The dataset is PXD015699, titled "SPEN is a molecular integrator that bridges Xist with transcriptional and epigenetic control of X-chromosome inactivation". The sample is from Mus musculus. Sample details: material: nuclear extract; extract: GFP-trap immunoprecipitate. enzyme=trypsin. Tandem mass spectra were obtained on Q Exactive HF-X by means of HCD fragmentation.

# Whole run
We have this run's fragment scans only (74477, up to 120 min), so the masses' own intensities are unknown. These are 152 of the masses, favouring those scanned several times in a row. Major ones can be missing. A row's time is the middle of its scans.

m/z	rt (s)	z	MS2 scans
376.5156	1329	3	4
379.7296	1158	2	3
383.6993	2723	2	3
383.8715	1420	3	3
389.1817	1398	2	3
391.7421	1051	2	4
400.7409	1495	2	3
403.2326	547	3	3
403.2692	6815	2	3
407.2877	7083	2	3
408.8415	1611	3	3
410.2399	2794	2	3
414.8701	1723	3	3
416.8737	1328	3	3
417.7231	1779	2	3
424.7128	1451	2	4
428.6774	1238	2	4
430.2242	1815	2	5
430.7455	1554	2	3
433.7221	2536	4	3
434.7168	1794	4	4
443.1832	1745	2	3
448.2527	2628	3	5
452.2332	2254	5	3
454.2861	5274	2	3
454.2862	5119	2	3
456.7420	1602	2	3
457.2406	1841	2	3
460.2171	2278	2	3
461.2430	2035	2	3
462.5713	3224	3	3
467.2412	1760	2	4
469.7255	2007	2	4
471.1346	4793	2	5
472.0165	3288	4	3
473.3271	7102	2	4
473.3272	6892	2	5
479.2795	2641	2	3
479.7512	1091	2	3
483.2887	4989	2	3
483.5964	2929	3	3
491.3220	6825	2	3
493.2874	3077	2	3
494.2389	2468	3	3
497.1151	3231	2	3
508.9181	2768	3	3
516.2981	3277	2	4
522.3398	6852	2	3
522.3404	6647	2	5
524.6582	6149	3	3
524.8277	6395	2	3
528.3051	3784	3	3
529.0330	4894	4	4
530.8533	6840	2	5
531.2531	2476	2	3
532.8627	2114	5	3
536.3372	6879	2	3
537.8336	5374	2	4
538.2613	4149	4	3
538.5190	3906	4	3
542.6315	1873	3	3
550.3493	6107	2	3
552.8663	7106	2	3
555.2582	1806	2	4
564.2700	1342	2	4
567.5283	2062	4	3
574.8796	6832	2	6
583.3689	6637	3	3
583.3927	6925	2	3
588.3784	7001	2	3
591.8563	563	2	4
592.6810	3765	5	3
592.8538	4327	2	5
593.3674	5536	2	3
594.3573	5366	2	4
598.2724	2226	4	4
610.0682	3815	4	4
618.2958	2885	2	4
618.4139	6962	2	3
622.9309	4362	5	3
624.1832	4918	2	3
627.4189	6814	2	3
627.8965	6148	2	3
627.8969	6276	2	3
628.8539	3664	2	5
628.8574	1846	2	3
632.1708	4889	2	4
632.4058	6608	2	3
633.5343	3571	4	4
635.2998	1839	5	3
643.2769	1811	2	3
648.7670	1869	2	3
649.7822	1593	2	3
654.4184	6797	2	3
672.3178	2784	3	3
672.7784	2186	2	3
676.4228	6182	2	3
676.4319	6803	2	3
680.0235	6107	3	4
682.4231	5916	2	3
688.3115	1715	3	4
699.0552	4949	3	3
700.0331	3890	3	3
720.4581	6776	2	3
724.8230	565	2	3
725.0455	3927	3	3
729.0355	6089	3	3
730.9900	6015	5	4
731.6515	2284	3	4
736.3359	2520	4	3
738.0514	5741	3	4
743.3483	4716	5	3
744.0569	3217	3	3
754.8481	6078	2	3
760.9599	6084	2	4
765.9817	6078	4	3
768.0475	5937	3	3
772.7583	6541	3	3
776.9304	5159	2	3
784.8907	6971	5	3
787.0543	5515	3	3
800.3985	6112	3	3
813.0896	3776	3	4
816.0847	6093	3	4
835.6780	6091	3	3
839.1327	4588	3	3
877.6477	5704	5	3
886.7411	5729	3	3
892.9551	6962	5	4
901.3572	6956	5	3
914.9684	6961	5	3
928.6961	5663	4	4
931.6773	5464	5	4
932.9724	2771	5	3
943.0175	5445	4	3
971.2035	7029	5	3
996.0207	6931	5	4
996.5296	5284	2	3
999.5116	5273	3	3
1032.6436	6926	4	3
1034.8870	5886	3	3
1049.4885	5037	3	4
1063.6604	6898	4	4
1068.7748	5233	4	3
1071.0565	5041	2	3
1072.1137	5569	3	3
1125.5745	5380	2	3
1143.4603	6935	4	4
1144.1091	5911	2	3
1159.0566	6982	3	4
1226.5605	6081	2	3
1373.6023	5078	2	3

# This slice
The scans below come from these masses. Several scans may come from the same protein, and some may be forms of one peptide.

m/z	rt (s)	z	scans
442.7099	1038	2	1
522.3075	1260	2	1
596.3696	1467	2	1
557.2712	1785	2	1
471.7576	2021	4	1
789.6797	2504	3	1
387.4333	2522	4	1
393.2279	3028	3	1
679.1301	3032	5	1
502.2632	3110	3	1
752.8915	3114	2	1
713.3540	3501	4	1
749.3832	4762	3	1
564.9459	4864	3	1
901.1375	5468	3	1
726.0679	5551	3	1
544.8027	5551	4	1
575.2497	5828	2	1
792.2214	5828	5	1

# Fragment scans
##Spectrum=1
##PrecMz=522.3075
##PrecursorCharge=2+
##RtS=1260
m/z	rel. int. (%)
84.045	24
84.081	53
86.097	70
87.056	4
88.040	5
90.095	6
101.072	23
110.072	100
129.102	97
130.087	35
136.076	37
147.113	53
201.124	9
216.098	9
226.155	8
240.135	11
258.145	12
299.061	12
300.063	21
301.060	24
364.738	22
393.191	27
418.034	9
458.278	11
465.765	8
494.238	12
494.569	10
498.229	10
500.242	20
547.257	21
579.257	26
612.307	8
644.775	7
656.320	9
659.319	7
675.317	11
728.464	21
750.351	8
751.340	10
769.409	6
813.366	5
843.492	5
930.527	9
Best match: ISDPKDLKK
Probability correct: 0.99
Marked peaks:
129.102,y1-H2O
86.097,immonium L/I
147.113,y1
84.081,immonium K-NH3
130.087,y1-NH3
364.738,y6 2+
728.464,y6
201.124,b2
656.320,b6
930.527,y8
465.765,y8 2+
769.409,b7
88.040,immonium D
843.492,y7

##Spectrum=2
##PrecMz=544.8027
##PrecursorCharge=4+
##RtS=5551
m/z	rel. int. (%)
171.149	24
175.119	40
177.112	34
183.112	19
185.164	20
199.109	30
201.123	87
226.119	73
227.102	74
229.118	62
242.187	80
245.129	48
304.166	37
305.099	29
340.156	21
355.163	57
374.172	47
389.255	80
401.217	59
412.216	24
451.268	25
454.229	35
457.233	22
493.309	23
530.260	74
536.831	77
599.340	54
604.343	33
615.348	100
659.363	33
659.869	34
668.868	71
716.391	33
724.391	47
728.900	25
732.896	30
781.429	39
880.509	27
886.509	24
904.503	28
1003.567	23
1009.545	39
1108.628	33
Best match: LKFPEPQEVVEELKKYLS
Probability correct: 0.99
Marked peaks:
615.348,b5
201.123,y2-H2O
242.187,b2
389.255,b3
668.868,y11 2+
374.172,int(FPE)
724.391,y12-NH3 2+
1009.545,y8
781.429,y13 2+
454.229,int(PQEV)
659.869,y11-H2O 2+
604.343,y10 2+
1108.628,y9
732.896,y12 2+
880.509,y7
412.216,b7-NH3 2+

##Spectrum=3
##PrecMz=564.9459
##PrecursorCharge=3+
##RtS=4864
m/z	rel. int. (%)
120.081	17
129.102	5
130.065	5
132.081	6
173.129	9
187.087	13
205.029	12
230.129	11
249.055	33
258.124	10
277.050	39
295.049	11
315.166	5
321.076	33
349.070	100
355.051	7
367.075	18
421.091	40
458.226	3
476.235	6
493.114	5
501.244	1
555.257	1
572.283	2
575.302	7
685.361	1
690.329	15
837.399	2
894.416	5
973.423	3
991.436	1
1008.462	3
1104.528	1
Best match: AWSLNLNGFDVEEAK
Probability correct: 0.99
Marked peaks:
120.081,immonium F
690.329,y6
230.129,a2
258.124,b2
575.302,y5
476.235,y4
129.102,y1-H2O
894.416,y8
1008.462,y9
458.226,y4-H2O
837.399,y7
572.283,b5
991.436,y9-NH3
685.361,b6
1104.528,y10-NH3
555.257,b5-NH3

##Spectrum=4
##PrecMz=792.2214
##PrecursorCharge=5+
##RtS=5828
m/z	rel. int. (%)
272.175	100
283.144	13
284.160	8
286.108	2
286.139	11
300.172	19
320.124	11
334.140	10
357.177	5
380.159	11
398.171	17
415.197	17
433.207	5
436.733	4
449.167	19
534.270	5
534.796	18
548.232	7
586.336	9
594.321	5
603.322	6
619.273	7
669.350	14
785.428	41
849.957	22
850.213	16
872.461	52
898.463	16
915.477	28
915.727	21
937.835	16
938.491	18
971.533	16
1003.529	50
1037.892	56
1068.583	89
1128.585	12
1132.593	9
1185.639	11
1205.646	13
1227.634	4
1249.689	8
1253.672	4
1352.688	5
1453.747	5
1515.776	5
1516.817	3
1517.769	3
Best match: WLDFGEVATQEALKLIHPIDNITFHPVSPVVNNSR
Probability correct: 0.90
Marked peaks:
272.175,a2
1068.583,y10
872.461,y8
1003.529,y18 2+
785.428,y7
300.172,b2
449.167,int(DFGE)
534.796,y10 2+
415.197,b3
971.533,y9
898.463,y16 2+
669.350,y18 3+
1205.646,y11
1128.585,y20 2+
320.124,int(DFG)
286.139,int(GEV)
334.140,int(FGE)
1132.593,y31 3+
284.160,int(PVS)
603.322,y11 2+
1453.747,y13
1352.688,y12
433.207,int(LDFG)
594.321,y11-H2O 2+
357.177,int(GEVA)
436.733,y8 2+

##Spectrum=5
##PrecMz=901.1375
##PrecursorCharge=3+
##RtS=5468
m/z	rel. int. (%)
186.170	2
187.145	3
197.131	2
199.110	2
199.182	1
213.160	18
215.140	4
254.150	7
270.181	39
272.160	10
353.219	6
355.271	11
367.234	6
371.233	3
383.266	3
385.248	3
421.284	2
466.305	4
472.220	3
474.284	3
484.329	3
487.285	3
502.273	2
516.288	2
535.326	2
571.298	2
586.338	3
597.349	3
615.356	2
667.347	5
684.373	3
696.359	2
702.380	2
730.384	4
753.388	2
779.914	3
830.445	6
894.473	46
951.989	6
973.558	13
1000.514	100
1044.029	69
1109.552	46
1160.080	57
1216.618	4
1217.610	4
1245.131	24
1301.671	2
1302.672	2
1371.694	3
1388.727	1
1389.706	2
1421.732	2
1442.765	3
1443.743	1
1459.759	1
Best match: VLGLTMSPDGATVASAAADETLRLWR
Probability correct: 0.99
Marked peaks:
1000.514,y19 2+
1044.029,y20 2+
1160.080,y22 2+
894.473,y17 2+
1109.552,y21 2+
270.181,b3
1245.131,y24 2+
213.160,b2
973.558,y7
355.271,a4
272.160,int(GLT)
254.150,int(GLT-H2O)
951.989,y18 2+
830.445,y15 2+
466.305,b5-H2O
1216.618,y23 2+
730.384,y13 2+
215.140,int(LT)
383.266,b4
187.145,int(LT-CO)
684.373,b7-H2O
1371.694,y12-NH3
487.285,y7 2+
597.349,b6-H2O
779.914,y14 2+
385.248,int(LGLT)
474.284,y3
615.356,b6
702.380,b7
1388.727,y12
1459.759,y13

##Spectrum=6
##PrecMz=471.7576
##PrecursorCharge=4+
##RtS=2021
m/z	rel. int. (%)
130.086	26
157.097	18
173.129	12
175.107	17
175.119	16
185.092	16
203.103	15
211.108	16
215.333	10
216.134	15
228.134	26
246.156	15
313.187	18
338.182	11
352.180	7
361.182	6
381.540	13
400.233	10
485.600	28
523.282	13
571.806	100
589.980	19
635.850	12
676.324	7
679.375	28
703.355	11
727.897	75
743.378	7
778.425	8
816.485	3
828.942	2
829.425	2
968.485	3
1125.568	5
Best match: VQTTPSKPGGDRFIPQR
Probability correct: 0.99
Marked peaks:
571.806,y10 2+
727.897,y13 2+
485.600,y13 3+
679.375,y12 2+
228.134,b2
313.187,int(PSK)
157.097,int(PS-CO)
175.107,int(TT-CO)
185.092,int(PS)
211.108,b2-NH3
175.119,y1
203.103,int(TT)
216.134,int(SK)
523.282,y9 2+
381.540,y10 3+
635.850,y11 2+
400.233,y3
778.425,y14 2+
1125.568,y10-NH3
816.485,y6
828.942,y15 2+

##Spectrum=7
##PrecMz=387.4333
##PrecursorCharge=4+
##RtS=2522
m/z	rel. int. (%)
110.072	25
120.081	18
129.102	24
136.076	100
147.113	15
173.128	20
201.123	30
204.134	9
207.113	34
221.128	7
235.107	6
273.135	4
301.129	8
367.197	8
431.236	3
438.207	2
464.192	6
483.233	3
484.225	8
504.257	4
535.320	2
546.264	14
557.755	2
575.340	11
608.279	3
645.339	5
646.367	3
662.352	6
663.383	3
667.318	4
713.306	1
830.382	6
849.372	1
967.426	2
Best match: AYPTFHYYHYGK
Probability correct: 0.99
Marked peaks:
136.076,immonium Y
207.113,a2
110.072,immonium H
129.102,y1-H2O
120.081,immonium F
147.113,y1
204.134,y2
367.197,y3
301.129,int(HY)
484.225,y7 2+
464.192,int(HYY)
830.382,y6
235.107,b2
273.135,int(HY-CO)
667.318,y5
504.257,y4
608.279,y9 2+
483.233,int(PTFH)
438.207,y10 3+
557.755,y8 2+
967.426,y7

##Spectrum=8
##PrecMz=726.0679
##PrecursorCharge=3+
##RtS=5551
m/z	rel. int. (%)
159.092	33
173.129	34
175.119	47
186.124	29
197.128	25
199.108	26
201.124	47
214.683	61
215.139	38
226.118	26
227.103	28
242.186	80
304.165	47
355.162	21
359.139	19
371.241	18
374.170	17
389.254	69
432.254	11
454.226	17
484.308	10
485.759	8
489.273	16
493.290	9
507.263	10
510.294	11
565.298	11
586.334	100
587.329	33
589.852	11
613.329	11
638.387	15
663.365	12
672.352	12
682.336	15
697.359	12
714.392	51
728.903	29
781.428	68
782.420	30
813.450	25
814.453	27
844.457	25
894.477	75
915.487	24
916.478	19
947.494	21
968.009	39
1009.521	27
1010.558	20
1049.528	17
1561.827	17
The same neutral mass as scan 2, at another charge and at about the same time. The peaks in common include that scan's b2, b3 and y13 2+.
Best match: LKFPEPQEVVEELKKYLS
Probability correct: 0.90
Marked peaks:
242.186,b2
894.477,y15 2+
389.254,b3
781.428,y13 2+
201.124,y2-H2O
968.009,y16 2+
186.124,b3-H2O 2+
355.162,int(EPQ)
371.241,b3-H2O
374.170,int(FPE)
454.226,int(PQEV)
682.336,int(PQEVVE)
638.387,y5
510.294,y4

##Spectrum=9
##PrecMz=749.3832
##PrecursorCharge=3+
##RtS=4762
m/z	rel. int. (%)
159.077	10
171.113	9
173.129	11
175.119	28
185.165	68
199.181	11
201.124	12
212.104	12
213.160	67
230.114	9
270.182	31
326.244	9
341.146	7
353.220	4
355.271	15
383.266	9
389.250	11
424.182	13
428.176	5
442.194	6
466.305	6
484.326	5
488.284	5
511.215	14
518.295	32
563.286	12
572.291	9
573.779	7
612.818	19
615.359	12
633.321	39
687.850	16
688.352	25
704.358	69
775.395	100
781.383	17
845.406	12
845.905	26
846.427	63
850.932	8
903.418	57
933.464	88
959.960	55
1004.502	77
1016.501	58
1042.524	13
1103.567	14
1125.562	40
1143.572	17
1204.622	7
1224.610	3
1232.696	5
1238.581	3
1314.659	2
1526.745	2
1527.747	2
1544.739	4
Against scan 5, this peptide measures about 455.26 Da lighter. Shared peaks include scan 5's b2, b3, b4 and b6. Shifted by that mass: that scan's y7 to 518.295 (y4 here), y12 to 933.464 (y9 here), y13 to 1004.502 (y10 here).
Best match: VLGLTMSPDGATVASAAADETLR
Probability correct: 0.99
Marked peaks:
775.395,y7
933.464,y9
1004.502,y10
704.358,y6
185.165,a2
213.160,b2
846.427,y8
1125.562,b12-H2O
633.321,y5
518.295,y4
270.182,b3
175.119,y1
1143.572,b12
355.271,a4
1103.567,y11
1042.524,b11
615.359,b6
212.104,int(GAT-H2O)
201.124,int(TV)
173.129,int(TV-CO)
389.250,y3
159.077,int(AS)
383.266,b4
171.113,int(LG)
230.114,int(GAT)
341.146,int(PDGA)
1204.622,y12
442.194,int(PDGAT)
466.305,b5-H2O
1527.747,y16-H2O iso1
1314.659,y14-H2O
1526.745,y16-H2O

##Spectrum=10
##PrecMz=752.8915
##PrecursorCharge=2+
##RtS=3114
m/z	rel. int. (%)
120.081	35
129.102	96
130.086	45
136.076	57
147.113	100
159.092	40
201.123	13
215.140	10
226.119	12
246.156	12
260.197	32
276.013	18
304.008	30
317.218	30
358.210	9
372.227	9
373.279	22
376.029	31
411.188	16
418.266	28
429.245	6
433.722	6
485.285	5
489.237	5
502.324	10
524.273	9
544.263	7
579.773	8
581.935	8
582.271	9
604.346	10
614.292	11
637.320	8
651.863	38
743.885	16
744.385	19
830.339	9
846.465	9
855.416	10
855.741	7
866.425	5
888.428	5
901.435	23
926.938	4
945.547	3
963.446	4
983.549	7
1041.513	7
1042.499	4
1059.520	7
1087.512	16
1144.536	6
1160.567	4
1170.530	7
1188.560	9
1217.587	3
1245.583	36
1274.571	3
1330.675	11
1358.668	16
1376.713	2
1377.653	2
Best match: SDNSRVELWTGIK
Probability correct: 0.99
Marked peaks:
147.113,y1
129.102,y1-H2O
130.086,y1-NH3
159.092,immonium W
651.863,y11 2+
1245.583,b11
260.197,y2
317.218,y3
418.266,y4
901.435,b8
744.385,parent-NH3 2+
1087.512,b9
1358.668,b12
743.885,parent-H2O 2+
1330.675,a12
614.292,b11-H2O 2+
604.346,y5
846.465,y7
1188.560,b10
544.263,b9 2+
1059.520,a9
1160.567,a10
945.547,y8
1217.587,a11

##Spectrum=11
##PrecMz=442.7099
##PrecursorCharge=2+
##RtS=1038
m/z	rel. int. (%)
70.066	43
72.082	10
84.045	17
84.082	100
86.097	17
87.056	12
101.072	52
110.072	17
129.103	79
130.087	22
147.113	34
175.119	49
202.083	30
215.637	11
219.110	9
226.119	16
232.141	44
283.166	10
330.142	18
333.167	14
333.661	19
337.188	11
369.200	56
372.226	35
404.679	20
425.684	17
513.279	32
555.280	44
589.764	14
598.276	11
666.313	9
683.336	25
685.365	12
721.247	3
Best match: SNQWHGR
Probability correct: 0.99
Marked peaks:
369.200,y3
101.072,immonium Q
175.119,y1
555.280,y4
232.141,y2
202.083,b2
683.336,y5
333.661,y5-NH3 2+
330.142,b3
84.045,immonium Q-NH3
110.072,immonium H
87.056,immonium N
666.313,y5-NH3

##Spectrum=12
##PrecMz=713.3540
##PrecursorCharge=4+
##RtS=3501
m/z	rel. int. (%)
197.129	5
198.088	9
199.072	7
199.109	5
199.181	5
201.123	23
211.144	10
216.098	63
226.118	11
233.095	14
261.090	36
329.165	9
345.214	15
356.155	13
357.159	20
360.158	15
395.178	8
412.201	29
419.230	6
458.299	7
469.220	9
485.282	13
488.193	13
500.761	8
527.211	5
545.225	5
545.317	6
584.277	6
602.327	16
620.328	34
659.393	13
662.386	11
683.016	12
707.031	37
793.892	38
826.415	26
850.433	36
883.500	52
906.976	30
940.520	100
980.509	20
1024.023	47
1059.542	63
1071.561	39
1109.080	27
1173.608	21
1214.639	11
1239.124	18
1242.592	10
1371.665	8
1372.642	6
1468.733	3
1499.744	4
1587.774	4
Best match: SASQMEVASFLLSKENQPEDRGTPTK
Probability correct: 0.99
Marked peaks:
1059.542,y19 2+
1024.023,y18 2+
793.892,y14 2+
850.433,y15 2+
906.976,y16 2+
1109.080,y20 2+
826.415,y22 3+
1173.608,y21 2+
980.509,y17 2+
1239.124,y22 2+
360.158,int(MEV)
345.214,y3
356.155,b4-H2O
659.393,y6
683.016,y18 3+
1242.592,y11
1371.665,y12
500.761,y9 2+
419.230,int(ASFL)
1499.744,y13

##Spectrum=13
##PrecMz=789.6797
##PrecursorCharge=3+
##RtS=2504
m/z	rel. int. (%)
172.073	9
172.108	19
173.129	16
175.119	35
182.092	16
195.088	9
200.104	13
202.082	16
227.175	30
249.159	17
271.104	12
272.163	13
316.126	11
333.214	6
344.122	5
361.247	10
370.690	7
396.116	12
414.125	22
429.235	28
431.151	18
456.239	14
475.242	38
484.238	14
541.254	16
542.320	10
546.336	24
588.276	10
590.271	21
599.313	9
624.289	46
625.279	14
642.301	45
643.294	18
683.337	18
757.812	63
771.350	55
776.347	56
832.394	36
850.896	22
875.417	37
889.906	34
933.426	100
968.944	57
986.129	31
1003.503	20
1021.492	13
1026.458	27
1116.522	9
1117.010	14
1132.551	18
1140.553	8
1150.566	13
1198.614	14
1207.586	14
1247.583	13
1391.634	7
Best match: SGGNDASDSSDNKEKVWDNWR
Probability correct: 0.99
Marked peaks:
933.426,y15 2+
968.944,y16 2+
776.347,y5
475.242,y3
875.417,y6
832.394,y13 2+
175.119,y1
889.906,y14 2+
1026.458,y17 2+
414.125,b5-NH3
590.271,y4
1003.503,y7
431.151,b5
1132.551,y8
202.082,b3
316.126,b4
172.073,int(GN)
344.122,int(GGND)

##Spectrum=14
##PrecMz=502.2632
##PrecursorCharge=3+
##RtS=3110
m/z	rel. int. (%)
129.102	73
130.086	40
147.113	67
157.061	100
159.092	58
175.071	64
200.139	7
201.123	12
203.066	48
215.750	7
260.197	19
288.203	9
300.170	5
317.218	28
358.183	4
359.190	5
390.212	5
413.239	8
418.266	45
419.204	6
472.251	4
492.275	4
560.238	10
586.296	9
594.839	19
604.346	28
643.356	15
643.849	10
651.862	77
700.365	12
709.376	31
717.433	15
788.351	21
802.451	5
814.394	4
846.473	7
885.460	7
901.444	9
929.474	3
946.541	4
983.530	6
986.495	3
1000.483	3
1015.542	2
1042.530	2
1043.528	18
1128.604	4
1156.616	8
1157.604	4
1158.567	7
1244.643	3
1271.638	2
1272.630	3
Same neutral mass as scan 10, at another charge and at about the same time. Recurring here: scan 10's b8, y1, y2, y3, y4, y5, y7 and y11 2+.
Best match: SDNSRVELWTGIK
Probability correct: 0.99
Marked peaks:
651.862,y11 2+
129.102,y1-H2O
147.113,y1
175.071,a2
159.092,immonium W
203.066,b2
418.266,y4
130.086,y1-NH3
709.376,y12 2+
604.346,y5
317.218,y3
788.351,b7
594.839,y10 2+
260.197,y2
717.433,y6
201.123,y4-NH3 2+
700.365,y12-H2O 2+
560.238,b5
901.444,b8
846.473,y7
300.170,int(LW)
358.183,int(NSR)
472.251,int(SRVE)

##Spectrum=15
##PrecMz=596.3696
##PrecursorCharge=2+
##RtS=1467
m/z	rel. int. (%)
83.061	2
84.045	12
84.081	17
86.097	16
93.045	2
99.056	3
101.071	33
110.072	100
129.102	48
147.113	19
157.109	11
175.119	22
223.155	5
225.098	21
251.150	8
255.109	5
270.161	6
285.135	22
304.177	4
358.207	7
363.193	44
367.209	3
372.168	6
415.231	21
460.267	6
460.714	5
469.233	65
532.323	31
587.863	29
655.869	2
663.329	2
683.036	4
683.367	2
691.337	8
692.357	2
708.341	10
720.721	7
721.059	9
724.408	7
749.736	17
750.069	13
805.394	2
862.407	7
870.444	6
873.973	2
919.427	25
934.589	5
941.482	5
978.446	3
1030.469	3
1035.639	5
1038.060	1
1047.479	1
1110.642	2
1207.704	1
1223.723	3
Best match: unidentified

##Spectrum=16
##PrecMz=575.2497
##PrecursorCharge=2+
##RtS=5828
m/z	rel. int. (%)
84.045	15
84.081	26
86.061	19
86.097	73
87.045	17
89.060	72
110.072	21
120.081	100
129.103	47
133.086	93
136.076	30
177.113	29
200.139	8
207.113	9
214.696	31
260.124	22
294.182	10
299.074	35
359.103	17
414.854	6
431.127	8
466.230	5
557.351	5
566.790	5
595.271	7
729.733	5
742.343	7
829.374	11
Best match: [Acetyl]-MFSFEGDFK
Probability correct: 0.99
Marked peaks:
120.081,immonium F
129.103,y1-H2O
84.081,immonium K-NH3
84.045,immonium E-H2O
829.374,y7
294.182,y2
595.271,y5
742.343,y6
466.230,y4

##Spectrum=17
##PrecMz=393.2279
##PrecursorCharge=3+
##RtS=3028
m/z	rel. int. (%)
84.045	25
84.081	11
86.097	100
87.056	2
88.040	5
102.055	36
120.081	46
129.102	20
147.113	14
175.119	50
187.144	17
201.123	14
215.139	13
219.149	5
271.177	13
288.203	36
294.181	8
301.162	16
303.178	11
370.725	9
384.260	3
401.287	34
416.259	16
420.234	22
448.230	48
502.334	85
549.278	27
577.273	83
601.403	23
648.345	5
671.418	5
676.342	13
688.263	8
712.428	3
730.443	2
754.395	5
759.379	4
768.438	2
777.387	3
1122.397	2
Best match: RGSFEVTLLR
Probability correct: 0.99
Marked peaks:
86.097,immonium L/I
502.334,y4
577.273,b5
175.119,y1
448.230,b4
120.081,immonium F
102.055,immonium E
288.203,y2
401.287,y3
549.278,a5
84.045,immonium E-H2O
601.403,y5
420.234,a4
187.144,int(TL-CO)
301.162,b3
201.123,int(VT)
271.177,y2-NH3
676.342,b6
215.139,int(TL)
648.345,a6
759.379,b7-H2O
384.260,y3-NH3
712.428,y6-H2O
777.387,b7
730.443,y6

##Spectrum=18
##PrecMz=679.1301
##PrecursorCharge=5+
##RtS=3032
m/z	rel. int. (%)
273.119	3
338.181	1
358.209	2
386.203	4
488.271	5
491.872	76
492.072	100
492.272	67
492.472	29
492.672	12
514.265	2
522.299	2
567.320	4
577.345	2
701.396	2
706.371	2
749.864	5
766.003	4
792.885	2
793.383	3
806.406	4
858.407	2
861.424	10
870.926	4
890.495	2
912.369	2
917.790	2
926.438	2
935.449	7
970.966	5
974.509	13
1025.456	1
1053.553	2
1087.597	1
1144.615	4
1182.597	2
Best match: no peptide assigned

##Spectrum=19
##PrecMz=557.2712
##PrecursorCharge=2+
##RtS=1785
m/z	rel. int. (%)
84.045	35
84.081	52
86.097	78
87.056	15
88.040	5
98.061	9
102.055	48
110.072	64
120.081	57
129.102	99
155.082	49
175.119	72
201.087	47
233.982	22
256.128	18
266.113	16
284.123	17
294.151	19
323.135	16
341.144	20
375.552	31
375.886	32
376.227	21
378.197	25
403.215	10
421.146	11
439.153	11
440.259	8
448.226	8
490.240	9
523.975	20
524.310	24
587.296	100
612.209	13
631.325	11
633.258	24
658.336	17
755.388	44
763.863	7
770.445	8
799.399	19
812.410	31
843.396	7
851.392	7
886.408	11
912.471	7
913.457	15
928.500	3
Best match: EATGPAPSPMR
Probability correct: 0.99
Marked peaks:
587.296,y5
175.119,y1
102.055,a1
201.087,b2
755.388,y7
84.045,immonium E-H2O
812.410,y8
378.197,y7 2+
341.144,b4-H2O
294.151,y5 2+
256.128,int(TGP)
658.336,y6
284.123,b3-H2O
913.457,y9
403.215,y3
490.240,y4
448.226,y9-H2O 2+

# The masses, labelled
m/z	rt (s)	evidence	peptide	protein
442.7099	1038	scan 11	SNQWHGR	Ramac
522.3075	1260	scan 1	ISDPKDLKK	Pdia5
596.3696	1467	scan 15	unknown	-
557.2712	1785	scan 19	EATGPAPSPMR	Cdc20
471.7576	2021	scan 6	VQTTPSKPGGDRFIPQR	Cdc20
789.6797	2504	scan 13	SGGNDASDSSDNKEKVWDNWR	Hmces
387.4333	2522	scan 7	AYPTFHYYHYGK	Pdia5
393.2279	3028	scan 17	RGSFEVTLLR	Selenoh
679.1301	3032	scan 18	unknown	-
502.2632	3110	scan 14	SDNSRVELWTGIK	Selenoh
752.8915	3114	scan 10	SDNSRVELWTGIK	Selenoh
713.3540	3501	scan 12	SASQMEVASFLLSKENQPEDRGTPTK	Cdc20
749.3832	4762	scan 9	VLGLTMSPDGATVASAAADETLR	Cdc20
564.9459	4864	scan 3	AWSLNLNGFDVEEAK	Cdc20
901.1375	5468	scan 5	VLGLTMSPDGATVASAAADETLRLWR	Cdc20
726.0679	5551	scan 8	LKFPEPQEVVEELKKYLS	Selenoh
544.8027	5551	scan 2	LKFPEPQEVVEELKKYLS	Selenoh
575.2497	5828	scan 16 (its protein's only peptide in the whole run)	[Acetyl]-MFSFEGDFK	Ube3c (rests on one peptide)
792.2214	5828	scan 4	WLDFGEVATQEALKLIHPIDNITFHPVSPVVNNSR	Hmces

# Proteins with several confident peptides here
- Scans 1 and 7: 2 peptides of Protein disulfide-isomerase A5 (Pdia5, Q921X9). These scans cover residues 31-39 and 470-481 of its 517 residues.
- Scans 2, 8, 10, 14 and 17: 3 peptides of Selenoprotein H (Selenoh, Q3UQA7). These scans cover residues 70-92 and 99-116 of its 116 residues.
- Scans 3, 5, 6, 9, 12 and 19: 6 peptides of Cell division cycle protein 20 homolog (Cdc20, Q9JJ66). These scans cover residues 34-44, 67-109, 115-129 and 446-471 of its 499 residues.
- Scans 4 and 13: 2 peptides of Abasic site processing protein HMCES (Hmces, Q8R1M0). These scans cover residues 152-172 and 225-259 of its 353 residues.